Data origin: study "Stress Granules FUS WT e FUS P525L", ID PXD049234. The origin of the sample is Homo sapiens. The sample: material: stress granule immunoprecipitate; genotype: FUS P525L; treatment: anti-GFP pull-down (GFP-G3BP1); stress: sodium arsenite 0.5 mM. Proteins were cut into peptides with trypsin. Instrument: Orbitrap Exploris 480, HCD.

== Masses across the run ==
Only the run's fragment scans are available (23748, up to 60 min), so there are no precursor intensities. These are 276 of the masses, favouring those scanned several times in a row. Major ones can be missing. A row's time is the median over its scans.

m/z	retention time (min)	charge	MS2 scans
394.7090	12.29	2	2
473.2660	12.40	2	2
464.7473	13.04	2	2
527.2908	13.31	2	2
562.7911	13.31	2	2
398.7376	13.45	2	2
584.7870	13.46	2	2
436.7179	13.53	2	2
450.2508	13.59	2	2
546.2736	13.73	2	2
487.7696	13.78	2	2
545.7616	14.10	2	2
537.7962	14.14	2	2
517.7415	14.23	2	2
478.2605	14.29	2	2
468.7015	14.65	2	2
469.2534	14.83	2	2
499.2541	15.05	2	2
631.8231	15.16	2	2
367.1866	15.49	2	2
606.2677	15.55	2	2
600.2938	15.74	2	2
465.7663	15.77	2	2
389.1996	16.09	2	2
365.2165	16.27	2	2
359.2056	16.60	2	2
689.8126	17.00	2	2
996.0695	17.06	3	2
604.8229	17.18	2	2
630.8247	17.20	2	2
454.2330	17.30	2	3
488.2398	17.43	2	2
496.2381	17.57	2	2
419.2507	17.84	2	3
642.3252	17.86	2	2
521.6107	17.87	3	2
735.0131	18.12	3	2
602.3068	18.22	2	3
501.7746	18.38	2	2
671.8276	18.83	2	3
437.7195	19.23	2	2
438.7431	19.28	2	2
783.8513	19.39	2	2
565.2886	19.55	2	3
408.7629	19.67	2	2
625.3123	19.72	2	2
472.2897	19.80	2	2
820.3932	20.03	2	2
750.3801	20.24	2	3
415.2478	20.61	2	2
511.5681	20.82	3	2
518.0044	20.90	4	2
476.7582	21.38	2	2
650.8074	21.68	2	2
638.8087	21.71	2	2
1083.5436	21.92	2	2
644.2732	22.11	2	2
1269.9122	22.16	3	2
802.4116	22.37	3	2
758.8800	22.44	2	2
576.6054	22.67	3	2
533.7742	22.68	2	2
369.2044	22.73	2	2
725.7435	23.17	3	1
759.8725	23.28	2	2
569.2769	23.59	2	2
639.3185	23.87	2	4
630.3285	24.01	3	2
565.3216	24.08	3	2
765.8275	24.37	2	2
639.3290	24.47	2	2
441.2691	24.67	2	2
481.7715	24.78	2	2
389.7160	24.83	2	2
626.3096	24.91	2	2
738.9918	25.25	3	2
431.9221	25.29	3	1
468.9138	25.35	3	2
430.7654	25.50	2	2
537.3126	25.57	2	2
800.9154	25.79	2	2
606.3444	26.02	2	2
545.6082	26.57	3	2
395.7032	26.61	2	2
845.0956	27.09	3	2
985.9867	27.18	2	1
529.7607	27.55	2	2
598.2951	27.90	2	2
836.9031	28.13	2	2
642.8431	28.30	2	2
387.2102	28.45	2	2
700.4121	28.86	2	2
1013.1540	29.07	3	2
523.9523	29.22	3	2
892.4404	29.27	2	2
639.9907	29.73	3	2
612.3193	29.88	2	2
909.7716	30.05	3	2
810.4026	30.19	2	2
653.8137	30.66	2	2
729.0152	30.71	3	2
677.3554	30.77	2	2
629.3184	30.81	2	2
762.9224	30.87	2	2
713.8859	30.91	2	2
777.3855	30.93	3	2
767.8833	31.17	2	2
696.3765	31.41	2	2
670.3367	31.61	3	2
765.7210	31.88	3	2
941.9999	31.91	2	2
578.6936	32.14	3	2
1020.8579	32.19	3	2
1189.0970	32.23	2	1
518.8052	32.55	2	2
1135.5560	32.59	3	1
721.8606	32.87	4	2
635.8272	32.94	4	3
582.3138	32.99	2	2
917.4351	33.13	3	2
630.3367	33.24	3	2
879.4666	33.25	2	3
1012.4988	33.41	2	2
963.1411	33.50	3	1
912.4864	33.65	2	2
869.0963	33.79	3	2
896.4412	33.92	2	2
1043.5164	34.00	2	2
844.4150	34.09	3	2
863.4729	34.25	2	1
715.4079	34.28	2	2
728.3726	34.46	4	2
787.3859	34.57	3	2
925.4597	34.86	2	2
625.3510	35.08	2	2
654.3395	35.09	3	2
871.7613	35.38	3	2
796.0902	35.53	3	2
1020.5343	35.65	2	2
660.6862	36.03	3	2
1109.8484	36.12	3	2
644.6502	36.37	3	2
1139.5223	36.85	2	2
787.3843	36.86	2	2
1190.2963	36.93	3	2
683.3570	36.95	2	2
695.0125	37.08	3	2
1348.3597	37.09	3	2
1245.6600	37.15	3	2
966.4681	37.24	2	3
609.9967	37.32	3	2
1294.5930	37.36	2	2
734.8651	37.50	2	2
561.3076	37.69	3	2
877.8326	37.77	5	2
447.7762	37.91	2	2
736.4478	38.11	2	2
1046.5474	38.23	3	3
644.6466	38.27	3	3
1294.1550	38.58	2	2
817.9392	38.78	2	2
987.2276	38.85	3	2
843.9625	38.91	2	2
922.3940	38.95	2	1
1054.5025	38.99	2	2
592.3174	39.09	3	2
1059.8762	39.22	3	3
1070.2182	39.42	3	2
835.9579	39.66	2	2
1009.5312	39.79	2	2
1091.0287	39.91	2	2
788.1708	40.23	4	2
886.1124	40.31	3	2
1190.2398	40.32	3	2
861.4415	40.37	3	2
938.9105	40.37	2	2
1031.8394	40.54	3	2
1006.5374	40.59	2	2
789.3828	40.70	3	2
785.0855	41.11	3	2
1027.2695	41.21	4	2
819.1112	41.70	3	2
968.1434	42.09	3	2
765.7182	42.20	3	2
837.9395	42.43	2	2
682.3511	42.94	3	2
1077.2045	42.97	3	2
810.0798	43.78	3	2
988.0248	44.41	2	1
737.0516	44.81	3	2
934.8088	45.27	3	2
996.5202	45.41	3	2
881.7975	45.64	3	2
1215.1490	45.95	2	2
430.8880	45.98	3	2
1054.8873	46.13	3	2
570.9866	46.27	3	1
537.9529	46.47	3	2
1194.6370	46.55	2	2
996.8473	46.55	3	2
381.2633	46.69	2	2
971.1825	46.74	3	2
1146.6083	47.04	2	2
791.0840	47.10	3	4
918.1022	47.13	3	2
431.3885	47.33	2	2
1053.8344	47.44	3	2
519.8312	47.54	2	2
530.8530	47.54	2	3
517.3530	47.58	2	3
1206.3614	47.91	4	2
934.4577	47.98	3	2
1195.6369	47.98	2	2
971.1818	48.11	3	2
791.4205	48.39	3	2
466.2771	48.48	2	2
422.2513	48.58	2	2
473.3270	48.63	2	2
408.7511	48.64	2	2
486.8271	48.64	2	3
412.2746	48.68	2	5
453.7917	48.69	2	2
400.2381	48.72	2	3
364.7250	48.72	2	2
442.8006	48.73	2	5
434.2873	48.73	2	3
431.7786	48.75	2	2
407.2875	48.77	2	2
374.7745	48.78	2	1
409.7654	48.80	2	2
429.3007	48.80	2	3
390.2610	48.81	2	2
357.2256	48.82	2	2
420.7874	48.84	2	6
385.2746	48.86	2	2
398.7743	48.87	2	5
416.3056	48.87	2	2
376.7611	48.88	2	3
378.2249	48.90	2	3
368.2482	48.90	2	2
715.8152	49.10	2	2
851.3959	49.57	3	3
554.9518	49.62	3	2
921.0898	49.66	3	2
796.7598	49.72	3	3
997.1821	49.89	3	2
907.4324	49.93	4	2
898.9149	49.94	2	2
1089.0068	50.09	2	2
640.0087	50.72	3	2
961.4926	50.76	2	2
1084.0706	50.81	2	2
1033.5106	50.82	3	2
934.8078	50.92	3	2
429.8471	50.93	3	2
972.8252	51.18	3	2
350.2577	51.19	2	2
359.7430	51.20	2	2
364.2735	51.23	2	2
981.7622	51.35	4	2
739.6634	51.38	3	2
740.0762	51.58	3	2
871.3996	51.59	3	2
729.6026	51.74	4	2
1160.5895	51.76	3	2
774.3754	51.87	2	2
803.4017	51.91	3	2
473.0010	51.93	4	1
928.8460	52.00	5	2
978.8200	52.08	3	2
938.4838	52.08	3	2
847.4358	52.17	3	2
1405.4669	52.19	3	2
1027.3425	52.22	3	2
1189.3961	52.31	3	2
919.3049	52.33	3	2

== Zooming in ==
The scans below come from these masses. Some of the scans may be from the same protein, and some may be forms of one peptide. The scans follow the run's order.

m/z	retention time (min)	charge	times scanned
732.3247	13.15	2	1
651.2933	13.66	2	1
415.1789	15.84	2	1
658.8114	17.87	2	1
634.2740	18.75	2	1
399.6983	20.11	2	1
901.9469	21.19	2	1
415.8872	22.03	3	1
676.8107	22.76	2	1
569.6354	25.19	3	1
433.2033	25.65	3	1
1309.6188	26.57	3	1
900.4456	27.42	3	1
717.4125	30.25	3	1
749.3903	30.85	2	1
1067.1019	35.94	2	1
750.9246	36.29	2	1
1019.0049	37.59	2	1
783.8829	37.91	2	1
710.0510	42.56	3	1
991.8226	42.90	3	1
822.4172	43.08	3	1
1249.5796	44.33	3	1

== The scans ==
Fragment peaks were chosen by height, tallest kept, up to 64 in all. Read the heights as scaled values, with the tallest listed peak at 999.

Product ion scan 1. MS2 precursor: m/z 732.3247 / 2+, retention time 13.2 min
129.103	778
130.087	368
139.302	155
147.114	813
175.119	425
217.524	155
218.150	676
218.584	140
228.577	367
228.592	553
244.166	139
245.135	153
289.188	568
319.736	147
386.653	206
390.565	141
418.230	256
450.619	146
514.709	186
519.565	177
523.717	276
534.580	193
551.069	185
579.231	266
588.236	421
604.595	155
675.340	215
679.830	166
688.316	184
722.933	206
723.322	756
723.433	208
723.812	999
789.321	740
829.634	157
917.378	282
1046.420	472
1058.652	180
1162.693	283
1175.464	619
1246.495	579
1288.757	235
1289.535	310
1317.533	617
Putative peptide: QMREEDQEEAAK, secure, 99%
Explained peaks:
147.114	y1
218.150	y2
289.188	y3
418.230	y4
789.321	b6
917.378	b7
1046.420	b8
523.717	b8++
1175.464	b9
588.236	b9++
1246.495	b10
1317.533	b11
129.103	y1-H2O
130.087	y1-NH3
386.653	b6-NH3++
514.709	b8-H2O++
579.231	b9-H2O++
1289.535	a11
723.322	parent-H2O++
723.812	parent-NH3++

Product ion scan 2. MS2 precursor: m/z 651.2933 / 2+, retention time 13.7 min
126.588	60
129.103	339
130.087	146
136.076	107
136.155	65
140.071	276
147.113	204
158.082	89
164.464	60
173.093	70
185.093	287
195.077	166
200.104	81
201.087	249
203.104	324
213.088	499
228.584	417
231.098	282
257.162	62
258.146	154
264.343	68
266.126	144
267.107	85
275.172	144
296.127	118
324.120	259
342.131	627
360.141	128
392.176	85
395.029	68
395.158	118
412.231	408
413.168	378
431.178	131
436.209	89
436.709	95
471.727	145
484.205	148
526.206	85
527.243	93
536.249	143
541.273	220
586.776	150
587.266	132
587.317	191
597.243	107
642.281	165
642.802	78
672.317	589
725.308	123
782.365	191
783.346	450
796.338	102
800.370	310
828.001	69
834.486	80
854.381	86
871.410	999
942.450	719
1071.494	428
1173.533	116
Putative peptide: ETEAAQMEHQK, secure, 99%
Explained peaks:
147.113	y1
275.172	y2
412.231	y3
541.273	y4
672.317	y5
800.370	y6
871.410	y7
436.209	y7++
942.450	y8
471.727	y8++
1071.494	y9
536.249	y9++
586.776	y10++
231.098	b2
360.141	b3
431.178	b4
129.103	y1-H2O
130.087	y1-NH3
257.162	y2-H2O
258.146	y2-NH3
782.365	y6-H2O
783.346	y6-NH3
392.176	y6-NH3++
854.381	y7-NH3
527.243	y9-H2O++
213.088	b2-H2O
342.131	b3-H2O
413.168	b4-H2O
484.205	b5-H2O
203.104	a2
173.093	internal EA-CO
200.104	internal AQ
201.087	internal EA
266.126	internal HQ
267.107	internal EH
526.206	internal QMEH
436.709	y7++ M+1

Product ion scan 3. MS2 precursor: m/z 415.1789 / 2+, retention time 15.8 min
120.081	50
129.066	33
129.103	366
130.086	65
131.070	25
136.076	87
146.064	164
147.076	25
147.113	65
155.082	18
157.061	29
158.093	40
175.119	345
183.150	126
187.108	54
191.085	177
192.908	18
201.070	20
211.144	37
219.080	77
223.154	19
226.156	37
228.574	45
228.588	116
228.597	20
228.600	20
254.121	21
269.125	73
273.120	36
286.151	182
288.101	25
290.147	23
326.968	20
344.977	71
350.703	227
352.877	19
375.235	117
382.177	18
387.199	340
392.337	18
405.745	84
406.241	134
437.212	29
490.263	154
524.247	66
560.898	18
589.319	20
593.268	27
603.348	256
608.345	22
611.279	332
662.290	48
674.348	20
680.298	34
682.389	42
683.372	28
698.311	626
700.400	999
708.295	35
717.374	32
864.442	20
Putative peptide: MSSSFDR, secure, 99%
Explained peaks:
175.119	y1
290.147	y2
437.212	y3
524.247	y4
611.279	y5
698.311	y6
219.080	b2
158.093	y1-NH3
273.120	y2-NH3
593.268	y5-H2O
680.298	y6-H2O
201.070	b2-H2O
288.101	b3-H2O
191.085	a2
120.081	immonium F
Probably co-isolated: KPIDSLR, 2+, precursor 414.75. Ions: b2 226.156, y3 375.235, y4 490.263, y5 603.348, y6 700.400

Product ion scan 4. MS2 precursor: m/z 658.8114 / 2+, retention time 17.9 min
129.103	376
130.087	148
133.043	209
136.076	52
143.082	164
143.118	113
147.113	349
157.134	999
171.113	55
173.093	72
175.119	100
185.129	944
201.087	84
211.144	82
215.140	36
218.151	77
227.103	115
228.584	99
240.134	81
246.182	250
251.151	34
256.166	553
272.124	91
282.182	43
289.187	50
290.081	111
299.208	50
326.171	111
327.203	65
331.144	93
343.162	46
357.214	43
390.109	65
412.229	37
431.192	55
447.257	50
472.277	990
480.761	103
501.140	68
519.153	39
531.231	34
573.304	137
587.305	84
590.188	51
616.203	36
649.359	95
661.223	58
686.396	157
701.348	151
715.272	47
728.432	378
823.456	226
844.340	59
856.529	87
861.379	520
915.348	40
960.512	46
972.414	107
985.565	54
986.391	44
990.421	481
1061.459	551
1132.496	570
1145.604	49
Putative peptide: ALAAEC[+57.0215]NDPEVK, secure, 99%
Explained peaks:
147.113	y1
246.182	y2
472.277	y4
587.305	y5
701.348	y6
861.379	y7
431.192	y7++
990.421	y8
1061.459	y9
531.231	y9++
1132.496	y10
185.129	b2
256.166	b3
327.203	b4
129.103	y1-H2O
130.087	y1-NH3
357.214	y3-H2O
972.414	y8-H2O
157.134	a2
299.208	a4
143.082	internal AA
173.093	internal AE-CO
201.087	internal AE
227.103	internal PE
272.124	internal AAE
290.081	internal EC[+57.0215]
326.171	internal PEV
390.109	internal C[+57.0215]ND
519.153	internal EC[+57.0215]ND
133.043	immonium C(cam)
Probably co-isolated: GLC[+57.0215]EKPLASAAAK, 2+, precursor 658.35. Ions: b2 171.113, y2 218.151, y3 289.187, b3 331.144, y5 447.257, y8 728.432, y9 856.529, y10 985.565, y11 1145.604

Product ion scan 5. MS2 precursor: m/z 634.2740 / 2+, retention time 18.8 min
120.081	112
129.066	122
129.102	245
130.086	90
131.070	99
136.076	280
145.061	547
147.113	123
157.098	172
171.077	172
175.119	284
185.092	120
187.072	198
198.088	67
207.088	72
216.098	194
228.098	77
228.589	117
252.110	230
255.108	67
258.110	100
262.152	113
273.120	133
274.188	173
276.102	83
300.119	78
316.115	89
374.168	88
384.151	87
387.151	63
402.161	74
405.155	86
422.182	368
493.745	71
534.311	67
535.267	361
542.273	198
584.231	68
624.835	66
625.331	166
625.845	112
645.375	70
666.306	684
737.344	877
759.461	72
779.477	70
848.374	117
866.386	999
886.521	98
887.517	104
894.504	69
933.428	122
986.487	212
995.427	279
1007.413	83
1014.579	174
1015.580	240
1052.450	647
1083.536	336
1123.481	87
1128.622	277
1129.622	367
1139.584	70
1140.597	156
Putative peptide: SGAGEEAMIC[+57.0215]SR, secure, 99%
Explained peaks:
175.119	y1
262.152	y2
422.182	y3
535.267	y4
666.306	y5
737.344	y6
866.386	y7
995.427	y8
1052.450	y9
1123.481	y10
145.061	b2
216.098	b3
273.120	b4
402.161	b5
405.155	y3-NH3
848.374	y7-H2O
198.088	b3-H2O
255.108	b4-H2O
384.151	b5-H2O
584.231	b7-H2O
374.168	a5
129.066	internal GA
187.072	internal GE
258.110	internal AGE
316.115	internal GEE
387.151	internal AGEE

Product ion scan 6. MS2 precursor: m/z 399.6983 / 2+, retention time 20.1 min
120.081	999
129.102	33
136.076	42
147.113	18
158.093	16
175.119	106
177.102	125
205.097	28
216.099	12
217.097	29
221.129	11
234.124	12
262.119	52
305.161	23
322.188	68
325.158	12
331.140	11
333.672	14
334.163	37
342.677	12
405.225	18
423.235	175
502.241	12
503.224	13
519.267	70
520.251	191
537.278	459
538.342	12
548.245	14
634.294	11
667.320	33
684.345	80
Putative peptide: GGFNTFR, secure, 99%
Explained peaks:
175.119	y1
322.188	y2
423.235	y3
537.278	y4
684.345	y5
342.677	y5++
262.119	b3
158.093	y1-NH3
305.161	y2-NH3
405.225	y3-H2O
519.267	y4-H2O
520.251	y4-NH3
667.320	y5-NH3
333.672	y5-H2O++
334.163	y5-NH3++
234.124	a3
177.102	internal GF-CO
205.097	internal GF
216.099	internal NT
120.081	immonium F

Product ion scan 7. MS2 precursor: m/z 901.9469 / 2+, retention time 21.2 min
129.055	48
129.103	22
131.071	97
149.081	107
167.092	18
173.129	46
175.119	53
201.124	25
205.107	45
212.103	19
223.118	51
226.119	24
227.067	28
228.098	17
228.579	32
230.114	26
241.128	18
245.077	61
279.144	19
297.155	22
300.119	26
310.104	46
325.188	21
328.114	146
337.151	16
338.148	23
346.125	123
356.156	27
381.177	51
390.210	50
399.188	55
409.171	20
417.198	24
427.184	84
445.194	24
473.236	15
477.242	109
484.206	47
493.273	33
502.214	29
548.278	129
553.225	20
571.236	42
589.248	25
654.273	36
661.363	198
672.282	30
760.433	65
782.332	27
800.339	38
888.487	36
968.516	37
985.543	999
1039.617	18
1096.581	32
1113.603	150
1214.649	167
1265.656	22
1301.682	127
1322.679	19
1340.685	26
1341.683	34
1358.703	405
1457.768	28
Putative peptide: EDTVGSTQPQVLASSQR, secure, 99%
Explained peaks:
175.119	y1
390.210	y3
477.242	y4
548.278	y5
661.363	y6
760.433	y7
888.487	y8
985.543	y9
493.273	y9++
1113.603	y10
1214.649	y11
1301.682	y12
1358.703	y13
1457.768	y14
245.077	b2
346.125	b3
445.194	b4
502.214	b5
589.248	b6
968.516	y9-NH3
1096.581	y10-NH3
1340.685	y13-H2O
1341.683	y13-NH3
227.067	b2-H2O
328.114	b3-H2O
427.184	b4-H2O
484.206	b5-H2O
571.236	b6-H2O
672.282	b7-H2O
800.339	b8-H2O
417.198	a4
173.129	internal TV-CO
201.124	internal TV
212.103	internal TQ-H2O
226.119	internal QP
230.114	internal TQ
325.188	internal PQV

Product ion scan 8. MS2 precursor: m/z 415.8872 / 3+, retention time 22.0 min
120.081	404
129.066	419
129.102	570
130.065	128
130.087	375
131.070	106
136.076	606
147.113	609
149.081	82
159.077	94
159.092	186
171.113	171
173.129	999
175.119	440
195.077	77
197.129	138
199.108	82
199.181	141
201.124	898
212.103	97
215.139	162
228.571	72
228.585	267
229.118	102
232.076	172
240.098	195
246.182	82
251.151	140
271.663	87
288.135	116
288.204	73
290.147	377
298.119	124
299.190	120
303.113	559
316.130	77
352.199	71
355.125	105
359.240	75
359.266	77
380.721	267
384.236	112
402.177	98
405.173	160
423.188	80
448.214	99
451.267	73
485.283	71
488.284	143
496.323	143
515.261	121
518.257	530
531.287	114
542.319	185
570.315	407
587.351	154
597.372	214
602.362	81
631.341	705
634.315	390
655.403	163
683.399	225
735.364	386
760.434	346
Putative peptide: EQDIYTHLVK, secure, 99%
Explained peaks:
147.113	y1
246.182	y2
359.266	y3
496.323	y4
597.372	y5
299.190	y5++
760.434	y6
380.721	y6++
129.102	y1-H2O
130.087	y1-NH3
240.098	b2-H2O
355.125	b3-H2O
352.199	internal THL
402.177	internal YTH
451.267	internal THLV
515.261	internal IYTH
136.076	immonium Y

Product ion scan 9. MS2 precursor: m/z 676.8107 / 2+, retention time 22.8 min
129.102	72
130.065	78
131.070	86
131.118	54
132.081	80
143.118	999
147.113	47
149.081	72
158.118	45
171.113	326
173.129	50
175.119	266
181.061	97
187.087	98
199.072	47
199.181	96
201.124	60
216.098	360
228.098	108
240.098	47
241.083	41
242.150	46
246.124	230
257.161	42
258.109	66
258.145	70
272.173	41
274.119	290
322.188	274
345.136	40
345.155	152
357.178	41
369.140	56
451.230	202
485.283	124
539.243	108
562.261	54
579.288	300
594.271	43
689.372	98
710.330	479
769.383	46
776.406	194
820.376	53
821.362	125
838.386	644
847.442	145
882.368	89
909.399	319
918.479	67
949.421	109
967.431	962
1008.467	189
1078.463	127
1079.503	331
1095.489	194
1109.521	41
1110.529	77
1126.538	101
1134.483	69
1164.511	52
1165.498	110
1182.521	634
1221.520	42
Putative peptide: GISQEQMQEFR, probable, 90%
Explained peaks:
175.119	y1
322.188	y2
451.230	y3
579.288	y4
710.330	y5
838.386	y6
967.431	y7
1095.489	y8
1182.521	y9
171.113	b2
258.145	b3
562.261	y4-NH3
820.376	y6-H2O
821.362	y6-NH3
949.421	y7-H2O
1078.463	y8-NH3
539.243	y8-H2O++
1164.511	y9-H2O
1165.498	y9-NH3
143.118	a2
173.129	internal IS-CO
201.124	internal IS
216.098	internal SQ
240.098	internal QE-H2O
258.109	internal QE

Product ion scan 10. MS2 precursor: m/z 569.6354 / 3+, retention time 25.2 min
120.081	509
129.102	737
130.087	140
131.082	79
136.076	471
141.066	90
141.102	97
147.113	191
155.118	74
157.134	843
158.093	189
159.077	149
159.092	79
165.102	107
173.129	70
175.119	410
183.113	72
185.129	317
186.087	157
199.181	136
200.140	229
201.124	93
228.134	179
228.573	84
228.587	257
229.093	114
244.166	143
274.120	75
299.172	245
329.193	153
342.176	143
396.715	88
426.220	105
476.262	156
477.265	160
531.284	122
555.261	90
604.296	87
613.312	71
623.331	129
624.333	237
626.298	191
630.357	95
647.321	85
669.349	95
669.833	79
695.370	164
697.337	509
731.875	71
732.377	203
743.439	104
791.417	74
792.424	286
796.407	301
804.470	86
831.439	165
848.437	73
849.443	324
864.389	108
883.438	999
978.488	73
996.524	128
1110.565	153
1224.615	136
Putative peptide: ALNALNNISVAAENHR, secure, 99%
Explained peaks:
175.119	y1
426.220	y3
555.261	y4
626.298	y5
697.337	y6
796.407	y7
883.438	y8
996.524	y9
1110.565	y10
1224.615	y11
669.349	y12++
185.129	b2
299.172	b3
158.093	y1-NH3
604.296	y11-NH3++
157.134	a2
342.176	internal LNN

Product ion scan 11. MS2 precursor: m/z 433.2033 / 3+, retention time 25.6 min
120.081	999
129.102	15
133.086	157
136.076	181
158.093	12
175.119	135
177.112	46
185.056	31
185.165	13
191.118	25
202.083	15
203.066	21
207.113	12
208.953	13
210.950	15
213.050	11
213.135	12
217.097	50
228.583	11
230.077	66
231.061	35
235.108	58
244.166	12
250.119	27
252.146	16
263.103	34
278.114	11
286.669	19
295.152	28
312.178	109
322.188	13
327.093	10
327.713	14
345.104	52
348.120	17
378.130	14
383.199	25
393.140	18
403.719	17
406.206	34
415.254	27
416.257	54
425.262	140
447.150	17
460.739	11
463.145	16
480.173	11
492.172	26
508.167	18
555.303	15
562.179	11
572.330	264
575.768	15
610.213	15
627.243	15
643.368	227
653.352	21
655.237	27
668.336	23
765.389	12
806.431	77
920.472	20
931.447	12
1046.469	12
Putative peptide: FDDNYAFLHR, secure, 99%
Explained peaks:
175.119	y1
312.178	y2
425.262	y3
213.135	y3++
572.330	y4
286.669	y4++
643.368	y5
322.188	y5++
806.431	y6
403.719	y6++
920.472	y7
460.739	y7++
575.768	y9++
263.103	b2
378.130	b3
492.172	b4
655.237	b5
158.093	y1-NH3
295.152	y2-NH3
555.303	y4-NH3
235.108	a2
627.243	a5
202.083	internal DN-CO
203.066	internal DD-CO
230.077	internal DN
231.061	internal DD
250.119	internal NY-CO
278.114	internal NY
345.104	internal DDN
393.140	internal DNY
508.167	internal DDNY
120.081	immonium F
136.076	immonium Y

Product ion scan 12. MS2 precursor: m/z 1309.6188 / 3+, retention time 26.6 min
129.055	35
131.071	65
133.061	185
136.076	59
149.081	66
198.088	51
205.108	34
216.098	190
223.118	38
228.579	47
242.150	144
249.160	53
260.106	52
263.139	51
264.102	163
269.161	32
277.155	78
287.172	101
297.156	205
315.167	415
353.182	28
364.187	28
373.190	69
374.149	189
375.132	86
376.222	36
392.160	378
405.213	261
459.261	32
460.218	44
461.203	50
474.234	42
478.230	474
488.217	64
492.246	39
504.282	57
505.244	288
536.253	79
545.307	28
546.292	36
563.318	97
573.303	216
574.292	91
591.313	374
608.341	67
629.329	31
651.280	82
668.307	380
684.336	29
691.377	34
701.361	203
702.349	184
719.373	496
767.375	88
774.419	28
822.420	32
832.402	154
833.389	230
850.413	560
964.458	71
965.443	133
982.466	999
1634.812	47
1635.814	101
Putative peptide: no confident match

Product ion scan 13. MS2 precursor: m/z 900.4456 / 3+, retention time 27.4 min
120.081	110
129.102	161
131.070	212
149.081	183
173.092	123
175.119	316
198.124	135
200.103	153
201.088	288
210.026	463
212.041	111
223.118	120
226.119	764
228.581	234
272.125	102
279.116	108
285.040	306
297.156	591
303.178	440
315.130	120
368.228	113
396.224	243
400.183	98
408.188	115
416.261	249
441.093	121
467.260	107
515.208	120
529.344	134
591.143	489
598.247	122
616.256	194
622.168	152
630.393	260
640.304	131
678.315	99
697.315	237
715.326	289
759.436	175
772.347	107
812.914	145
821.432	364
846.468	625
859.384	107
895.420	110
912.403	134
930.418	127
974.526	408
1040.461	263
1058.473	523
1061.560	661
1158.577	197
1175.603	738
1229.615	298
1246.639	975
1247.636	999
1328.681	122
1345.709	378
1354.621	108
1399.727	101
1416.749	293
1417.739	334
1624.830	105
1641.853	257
Putative peptide: AEAGADTVGSAQPQAVANSQSETLLGAR, secure, 99%
Explained peaks:
175.119	y1
303.178	y3
416.261	y4
529.344	y5
630.393	y6
759.436	y7
846.468	y8
974.526	y9
1061.560	y10
1175.603	y11
1246.639	y12
1345.709	y13
1416.749	y14
1641.853	y16
821.432	y16++
201.088	b2
272.125	b3
400.183	b5
515.208	b6
616.256	b7
715.326	b8
772.347	b9
859.384	b10
930.418	b11
1058.473	b12
1354.621	b15
1158.577	y11-NH3
1229.615	y12-NH3
1328.681	y13-NH3
1399.727	y14-NH3
1624.830	y16-NH3
812.914	y16-NH3++
598.247	b7-H2O
697.315	b8-H2O
912.403	b11-H2O
1040.461	b12-H2O
173.092	a2
198.124	internal QP-CO
200.103	internal AQ
226.119	internal QP
297.156	internal AQP
315.130	internal AGAD
396.224	internal PQAV
467.260	internal PQAVA
1247.636	y12 M+1

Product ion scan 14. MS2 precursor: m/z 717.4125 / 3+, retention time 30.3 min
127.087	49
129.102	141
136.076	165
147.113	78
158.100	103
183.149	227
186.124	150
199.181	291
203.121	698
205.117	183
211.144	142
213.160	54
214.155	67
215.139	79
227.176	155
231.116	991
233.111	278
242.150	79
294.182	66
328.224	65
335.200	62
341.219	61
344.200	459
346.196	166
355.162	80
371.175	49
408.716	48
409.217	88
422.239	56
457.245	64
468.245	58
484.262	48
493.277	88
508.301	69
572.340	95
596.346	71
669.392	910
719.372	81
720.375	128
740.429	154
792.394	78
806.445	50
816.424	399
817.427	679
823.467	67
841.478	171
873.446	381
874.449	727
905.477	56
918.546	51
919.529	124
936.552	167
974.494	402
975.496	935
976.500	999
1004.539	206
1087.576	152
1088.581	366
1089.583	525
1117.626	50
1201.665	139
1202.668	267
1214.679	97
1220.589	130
Putative peptide: QLVKPEQLPIYTAPPLQSK, secure, 99%
Explained peaks:
147.113	y1
572.340	y5
669.392	y6
335.200	y6++
740.429	y7
841.478	y8
1004.539	y9
1117.626	y10
1214.679	y11
242.150	b2
341.219	b3
823.467	b7
936.552	b8
129.102	y1-H2O
806.445	b7-NH3
918.546	b8-H2O
919.529	b8-NH3
508.301	b9-H2O++
214.155	a2
136.076	immonium Y
Probably co-isolated: MVIITGPPEAQFK, 2+, precursor 715.89. Ions: b2 231.116, y2 294.182, b3 344.200, y3 422.239, y4 493.277, y6 719.372, y7 816.424, y8 873.446, y9 974.494, y10 1087.576

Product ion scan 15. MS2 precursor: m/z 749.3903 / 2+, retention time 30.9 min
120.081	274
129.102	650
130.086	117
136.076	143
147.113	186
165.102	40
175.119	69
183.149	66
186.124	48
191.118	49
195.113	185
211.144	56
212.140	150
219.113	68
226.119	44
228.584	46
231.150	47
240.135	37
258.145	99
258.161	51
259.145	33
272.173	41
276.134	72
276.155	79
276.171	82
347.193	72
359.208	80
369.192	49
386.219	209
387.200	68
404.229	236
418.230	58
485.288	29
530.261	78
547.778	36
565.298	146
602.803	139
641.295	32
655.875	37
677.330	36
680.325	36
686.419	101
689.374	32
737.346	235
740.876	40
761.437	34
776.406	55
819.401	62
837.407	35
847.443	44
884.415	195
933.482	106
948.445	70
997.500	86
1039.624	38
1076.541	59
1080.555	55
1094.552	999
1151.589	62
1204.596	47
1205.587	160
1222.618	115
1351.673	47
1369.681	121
Putative peptide: KFQPLFGDFAAEK, secure, 99%
Explained peaks:
147.113	y1
276.155	y2
347.193	y3
418.230	y4
565.298	y5
680.325	y6
737.346	y7
884.415	y8
997.500	y9
1094.552	y10
547.778	y10++
1369.681	y12
276.171	b2
404.229	b3
761.437	b6
933.482	b8
1080.555	b9
1151.589	b10
1222.618	b11
1351.673	b12
129.102	y1-H2O
130.086	y1-NH3
258.145	y2-H2O
1076.541	y10-H2O
258.161	b2-H2O
259.145	b2-NH3
386.219	b3-H2O
387.200	b3-NH3
740.876	parent-NH3++
183.149	internal PL-CO
191.118	internal FA-CO
211.144	internal PL
219.113	internal FA
226.119	internal QP
276.134	internal FQ
530.261	internal PLFGD
677.330	internal PLFGDF
120.081	immonium F

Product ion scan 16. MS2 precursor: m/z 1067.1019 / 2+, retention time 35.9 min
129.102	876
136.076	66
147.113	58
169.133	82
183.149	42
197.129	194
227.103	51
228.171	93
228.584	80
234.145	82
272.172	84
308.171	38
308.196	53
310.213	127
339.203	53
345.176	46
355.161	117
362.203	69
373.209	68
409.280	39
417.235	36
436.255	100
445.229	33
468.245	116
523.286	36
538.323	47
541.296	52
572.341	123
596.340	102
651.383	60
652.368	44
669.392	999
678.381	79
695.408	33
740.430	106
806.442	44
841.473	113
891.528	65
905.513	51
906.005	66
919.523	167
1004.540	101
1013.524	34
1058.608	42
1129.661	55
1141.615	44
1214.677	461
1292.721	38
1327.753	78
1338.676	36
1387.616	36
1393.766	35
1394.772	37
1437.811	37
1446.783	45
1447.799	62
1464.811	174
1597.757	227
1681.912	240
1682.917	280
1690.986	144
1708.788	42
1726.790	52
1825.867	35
Against scan 14, this peptide measures about 17.03 Da lighter. Recurring here: that scan's y1, y5, y6, y7, y8, y9 and y11. Shifted by that mass: scan 14's b7 to 806.442, b8 to 919.523.
Putative peptide: [-17.0265]-QLVKPEQLPIYTAPPLQSK, secure, 99%
Explained peaks:
147.113	y1
234.145	y2
362.203	y3
572.341	y5
669.392	y6
740.430	y7
841.473	y8
1004.540	y9
1214.677	y11
1327.753	y12
1681.912	y15
905.513	y16++
678.381	b6
806.442	b7
919.523	b8
1129.661	b10
1292.721	b11
1393.766	b12
1464.811	b13
129.102	y1-H2O
345.176	y3-NH3
651.383	y6-H2O
652.368	y6-NH3
1437.811	y13-H2O
197.129	a2
891.528	a8
227.103	internal PE
228.171	internal VK
308.196	internal PPL
339.203	internal QLP
355.161	internal PEQ
436.255	internal PPLQ
468.245	internal PEQL
523.286	internal PPLQS
136.076	immonium Y
1394.772	b12 M+1
1682.917	y15 M+1

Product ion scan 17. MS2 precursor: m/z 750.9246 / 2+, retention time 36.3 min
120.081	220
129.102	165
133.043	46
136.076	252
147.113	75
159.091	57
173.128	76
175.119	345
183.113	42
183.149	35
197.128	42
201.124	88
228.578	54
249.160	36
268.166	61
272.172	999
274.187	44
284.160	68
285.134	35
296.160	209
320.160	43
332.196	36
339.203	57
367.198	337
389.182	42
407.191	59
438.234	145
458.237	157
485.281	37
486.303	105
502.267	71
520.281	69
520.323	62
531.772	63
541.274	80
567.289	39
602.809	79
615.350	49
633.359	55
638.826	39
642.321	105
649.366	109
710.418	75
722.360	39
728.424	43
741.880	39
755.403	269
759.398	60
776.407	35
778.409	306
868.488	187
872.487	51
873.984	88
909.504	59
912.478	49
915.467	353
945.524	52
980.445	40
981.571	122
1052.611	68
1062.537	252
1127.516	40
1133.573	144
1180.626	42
Putative peptide: LSTFALIITPGDPR, secure, 99%
Explained peaks:
175.119	y1
272.172	y2
541.274	y5
642.321	y6
755.403	y7
868.488	y8
981.571	y9
1052.611	y10
201.124	b2
520.281	b5
633.359	b6
183.113	b2-H2O
284.160	b3-H2O
502.267	b5-H2O
615.350	b6-H2O
173.128	a2
320.160	internal TFA
332.196	internal FAL
407.191	internal STFA
120.081	immonium F

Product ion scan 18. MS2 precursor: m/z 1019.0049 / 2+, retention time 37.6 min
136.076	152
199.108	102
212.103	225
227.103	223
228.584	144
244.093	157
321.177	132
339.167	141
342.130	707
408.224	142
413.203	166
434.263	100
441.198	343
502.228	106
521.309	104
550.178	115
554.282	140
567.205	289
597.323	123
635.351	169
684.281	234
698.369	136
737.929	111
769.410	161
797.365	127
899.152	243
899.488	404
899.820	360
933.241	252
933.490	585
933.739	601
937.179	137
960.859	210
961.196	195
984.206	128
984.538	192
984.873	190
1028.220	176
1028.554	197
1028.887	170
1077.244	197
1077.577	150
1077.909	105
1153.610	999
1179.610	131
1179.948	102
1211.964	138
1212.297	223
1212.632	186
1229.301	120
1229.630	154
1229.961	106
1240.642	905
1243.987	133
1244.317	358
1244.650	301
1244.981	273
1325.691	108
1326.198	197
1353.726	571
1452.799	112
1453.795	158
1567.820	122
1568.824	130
Putative peptide: ENPEDVLSPTSVATYLSSK, secure, 99%
Explained peaks:
321.177	y3
434.263	y4
597.323	y5
698.369	y6
769.410	y7
1153.610	y11
1240.642	y12
1353.726	y13
1452.799	y14
1567.820	y15
244.093	b2
684.281	b6
797.365	b7
567.205	b5-H2O
342.130	internal PED
441.198	internal PEDV
554.282	internal PEDVL
136.076	immonium Y
1453.795	y14 M+1
1568.824	y15 M+1

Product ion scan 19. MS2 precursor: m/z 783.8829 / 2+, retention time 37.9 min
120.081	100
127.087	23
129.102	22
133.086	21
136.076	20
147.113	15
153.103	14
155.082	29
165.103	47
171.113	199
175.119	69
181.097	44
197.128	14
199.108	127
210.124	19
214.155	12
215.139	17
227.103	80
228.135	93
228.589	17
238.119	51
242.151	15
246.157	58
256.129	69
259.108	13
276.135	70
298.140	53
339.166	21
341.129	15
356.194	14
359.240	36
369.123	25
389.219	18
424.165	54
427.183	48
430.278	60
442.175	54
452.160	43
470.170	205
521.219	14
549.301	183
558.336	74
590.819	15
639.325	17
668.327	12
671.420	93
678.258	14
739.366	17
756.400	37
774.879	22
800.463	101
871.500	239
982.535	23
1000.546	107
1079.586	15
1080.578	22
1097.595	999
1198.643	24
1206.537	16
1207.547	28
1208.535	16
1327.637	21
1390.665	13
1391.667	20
Putative peptide: C[+39.9949]AGPTPEAELQALAR, favoured, 70%
Explained peaks:
175.119	y1
246.157	y2
359.240	y3
430.278	y4
558.336	y5
671.420	y6
800.463	y7
871.500	y8
1000.546	y9
1097.595	y10
549.301	y10++
1198.643	y11
369.123	b4
470.170	b5
1208.535	b12
982.535	y9-H2O
1079.586	y10-H2O
1080.578	y10-NH3
590.819	y11-H2O++
452.160	b5-H2O
678.258	b7-H2O
341.129	a4
442.175	a5
774.879	parent-H2O++
127.087	internal GP-CO
155.082	internal GP
171.113	internal PT-CO
181.097	internal PT-H2O
199.108	internal PT
214.155	internal LQ-CO
227.103	internal PE
238.119	internal GPT-H2O
242.151	internal LQ
256.129	internal GPT
298.140	internal PEA
427.183	internal PEAE
668.327	internal PEAELQ

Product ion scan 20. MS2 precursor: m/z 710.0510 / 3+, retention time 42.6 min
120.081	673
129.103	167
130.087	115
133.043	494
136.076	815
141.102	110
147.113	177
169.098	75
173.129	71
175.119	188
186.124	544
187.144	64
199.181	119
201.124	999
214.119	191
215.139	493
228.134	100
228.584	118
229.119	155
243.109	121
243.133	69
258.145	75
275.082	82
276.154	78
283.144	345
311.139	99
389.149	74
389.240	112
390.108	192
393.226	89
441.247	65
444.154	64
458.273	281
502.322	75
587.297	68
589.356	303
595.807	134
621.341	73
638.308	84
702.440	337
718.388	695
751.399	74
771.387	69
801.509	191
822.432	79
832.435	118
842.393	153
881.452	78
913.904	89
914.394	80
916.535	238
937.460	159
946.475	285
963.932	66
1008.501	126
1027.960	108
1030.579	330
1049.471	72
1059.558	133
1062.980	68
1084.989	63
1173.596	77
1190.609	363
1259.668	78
Putative peptide: NVGGISVIESLLNNPYPSVR, secure, 99%
Explained peaks:
175.119	y1
458.273	y4
621.341	y5
718.388	y6
832.435	y7
946.475	y8
1059.558	y9
1259.668	y11
751.399	y13++
214.119	b2
441.247	b5
311.139	b4-NH3
186.124	a2
228.134	internal GGI
258.145	internal GIS
136.076	immonium Y

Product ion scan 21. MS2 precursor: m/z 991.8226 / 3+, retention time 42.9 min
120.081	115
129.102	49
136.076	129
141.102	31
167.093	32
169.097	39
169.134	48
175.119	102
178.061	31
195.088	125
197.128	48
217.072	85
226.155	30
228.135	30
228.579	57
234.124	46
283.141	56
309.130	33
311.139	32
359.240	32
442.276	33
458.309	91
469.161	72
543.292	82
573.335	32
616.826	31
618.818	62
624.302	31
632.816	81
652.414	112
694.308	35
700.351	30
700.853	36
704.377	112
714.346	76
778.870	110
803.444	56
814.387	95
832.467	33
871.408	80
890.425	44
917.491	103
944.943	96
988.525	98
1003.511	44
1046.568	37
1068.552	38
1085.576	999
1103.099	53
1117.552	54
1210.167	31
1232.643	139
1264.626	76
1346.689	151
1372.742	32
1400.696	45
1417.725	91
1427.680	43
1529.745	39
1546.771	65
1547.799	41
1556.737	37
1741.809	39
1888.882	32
Putative peptide: GHNC[+57.0215]PKPVLNFYEANFPANVMDVIAR, secure, 99%
Explained peaks:
175.119	y1
359.240	y3
458.309	y4
573.335	y5
704.377	y6
803.444	y7
917.491	y8
988.525	y9
1085.576	y10
543.292	y10++
1232.643	y11
616.826	y11++
1346.689	y12
1417.725	y13
1546.771	y14
195.088	b2
309.130	b3
469.161	b4
694.308	b6
890.425	b8
1003.511	b9
1117.552	b10
1264.626	b11
632.816	b11++
1427.680	b12
714.346	b12++
1556.737	b13
778.870	b13++
814.387	b14++
1741.809	b15
871.408	b15++
1888.882	b16
944.943	b16++
1068.552	y10-NH3
1400.696	y13-NH3
700.853	y13-NH3++
1529.745	y14-NH3
624.302	b11-NH3++
167.093	a2
141.102	internal PA-CO
169.097	internal PA
169.134	internal PV-CO
197.128	internal PV
226.155	internal PK
228.135	internal LN
283.141	internal PAN
311.139	internal FY
120.081	immonium F
136.076	immonium Y

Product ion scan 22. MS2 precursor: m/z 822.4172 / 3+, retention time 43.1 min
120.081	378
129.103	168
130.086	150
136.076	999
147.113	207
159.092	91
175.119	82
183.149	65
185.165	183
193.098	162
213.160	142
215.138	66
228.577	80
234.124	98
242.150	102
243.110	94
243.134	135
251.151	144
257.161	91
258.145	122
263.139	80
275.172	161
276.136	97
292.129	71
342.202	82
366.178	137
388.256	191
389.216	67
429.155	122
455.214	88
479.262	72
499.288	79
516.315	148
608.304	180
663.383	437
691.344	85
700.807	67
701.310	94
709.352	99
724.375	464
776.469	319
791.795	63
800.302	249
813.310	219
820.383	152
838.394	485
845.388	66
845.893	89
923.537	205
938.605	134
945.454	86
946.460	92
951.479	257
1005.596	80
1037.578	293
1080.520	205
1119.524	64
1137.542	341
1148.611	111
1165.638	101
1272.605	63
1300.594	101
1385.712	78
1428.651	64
Putative peptide: IHDLETELEGYQNFIFQLQK, secure, 99%
Explained peaks:
147.113	y1
275.172	y2
388.256	y3
516.315	y4
663.383	y5
776.469	y6
923.537	y7
1037.578	y8
1165.638	y9
1385.712	y11
251.151	b2
366.178	b3
479.262	b4
608.304	b5
709.352	b6
838.394	b7
951.479	b8
1080.520	b9
1137.542	b10
845.388	b14++
129.103	y1-H2O
130.086	y1-NH3
257.161	y2-H2O
258.145	y2-NH3
499.288	y4-NH3
1148.611	y9-NH3
691.344	b6-H2O
820.383	b7-H2O
1119.524	b10-H2O
215.138	internal LE-CO
242.150	internal QL
243.110	internal QN
243.134	internal LE
276.136	internal FQ
292.129	internal YQ
389.216	internal IFQ
120.081	immonium F
136.076	immonium Y
845.893	b14++ M+1

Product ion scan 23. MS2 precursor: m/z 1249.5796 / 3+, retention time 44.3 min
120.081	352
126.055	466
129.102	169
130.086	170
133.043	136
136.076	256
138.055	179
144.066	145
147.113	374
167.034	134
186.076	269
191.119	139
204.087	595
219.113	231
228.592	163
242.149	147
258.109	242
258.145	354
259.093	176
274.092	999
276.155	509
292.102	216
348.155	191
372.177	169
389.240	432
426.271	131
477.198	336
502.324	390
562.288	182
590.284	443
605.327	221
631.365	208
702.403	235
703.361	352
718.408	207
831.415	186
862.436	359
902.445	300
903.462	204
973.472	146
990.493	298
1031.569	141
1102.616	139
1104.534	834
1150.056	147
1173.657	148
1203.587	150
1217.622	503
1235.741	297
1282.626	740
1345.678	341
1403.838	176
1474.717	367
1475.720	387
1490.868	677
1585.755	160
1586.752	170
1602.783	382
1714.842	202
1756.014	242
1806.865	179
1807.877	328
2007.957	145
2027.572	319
Putative peptide: AFEELLQASDVDYC[+57.0215]VAEGFQEQLNQC[+57.0215]AELLEK, secure, 99%
Explained peaks:
147.113	y1
276.155	y2
389.240	y3
502.324	y4
631.365	y5
702.403	y6
862.436	y7
990.493	y8
1217.622	y10
1345.678	y11
1474.717	y12
1602.783	y13
1806.865	y15
219.113	b2
348.155	b3
477.198	b4
590.284	b5
703.361	b6
831.415	b7
1104.534	b10
1203.587	b11
129.102	y1-H2O
130.086	y1-NH3
258.145	y2-H2O
973.472	y8-NH3
1585.755	y13-NH3
191.119	a2
562.288	a5
242.149	internal LQ
258.109	internal QE
259.093	internal EE
372.177	internal EEL
426.271	internal LLQA
120.081	immonium F
133.043	immonium C(cam)
136.076	immonium Y
1475.720	y12 M+1
1586.752	y13-NH3 M+1
1807.877	y15 M+1

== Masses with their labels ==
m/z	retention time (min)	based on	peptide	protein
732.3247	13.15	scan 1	QMREEDQEEAAK	RRS1
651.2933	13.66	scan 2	ETEAAQMEHQK	CDK5RAP2
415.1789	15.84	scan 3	MSSSFDR	MYEF2
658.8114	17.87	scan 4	ALAAEC[+57.0215]NDPEVK	ARMCX4
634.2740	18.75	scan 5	SGAGEEAMIC[+57.0215]SR	ARMCX4
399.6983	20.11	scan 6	GGFNTFR	DDX5
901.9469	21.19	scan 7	EDTVGSTQPQVLASSQR	ARMCX4
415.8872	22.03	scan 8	EQDIYTHLVK	CDK5RAP2
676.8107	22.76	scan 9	GISQEQMQEFR	ACTN4
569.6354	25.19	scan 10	ALNALNNISVAAENHR	ARMCX4
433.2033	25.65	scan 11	FDDNYAFLHR	APOBEC3F
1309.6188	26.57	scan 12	unknown	-
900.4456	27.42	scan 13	AEAGADTVGSAQPQAVANSQSETLLGAR	ARMCX4
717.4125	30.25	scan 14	QLVKPEQLPIYTAPPLQSK	APOOL
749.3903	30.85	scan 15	KFQPLFGDFAAEK	RRS1
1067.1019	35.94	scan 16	[-17.0265]-QLVKPEQLPIYTAPPLQSK	APOOL
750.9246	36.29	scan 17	LSTFALIITPGDPR	EXTL3
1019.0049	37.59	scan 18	ENPEDVLSPTSVATYLSSK	CDK5RAP2
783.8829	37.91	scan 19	C[+39.9949]AGPTPEAELQALAR (uncertain)	RRS1, if the peptide is right
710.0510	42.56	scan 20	NVGGISVIESLLNNPYPSVR	ARMCX4
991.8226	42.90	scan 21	GHNC[+57.0215]PKPVLNFYEANFPANVMDVIAR	DDX5
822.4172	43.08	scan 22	IHDLETELEGYQNFIFQLQK	CDK5RAP2
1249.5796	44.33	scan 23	AFEELLQASDVDYC[+57.0215]VAEGFQEQLNQC[+57.0215]AELLEK	CDK5RAP2

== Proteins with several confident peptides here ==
- Scans 1 and 15: 2 peptides of Ribosome biogenesis regulatory protein homolog (RRS1, Q15050). These scans cover residues 253-265 and 291-302 of its 365 residues. Scan 19 may belong here too.
- Scans 2, 8, 18, 22 and 23: 5 peptides of CDK5 regulatory subunit-associated protein 2 (CDK5RAP2, Q96SN8). These scans cover residues 273-283, 560-569, 1067-1085, 1116-1135 and 1280-1311 of its 1893 residues.
- Scans 4, 5, 7, 10, 13 and 20: 6 peptides of Armadillo repeat-containing X-linked protein 4 (ARMCX4, Q5H9R4). These scans cover residues 862-878, 978-1005, 1771-1782, 2081-2100, 2103-2118 and 2269-2280 of its 2290 residues.
- Scans 6 and 21: 2 peptides of Probable ATP-dependent RNA helicase DDX5 (DDX5, P17844). These scans cover residues 86-111 and 503-509 of its 614 residues.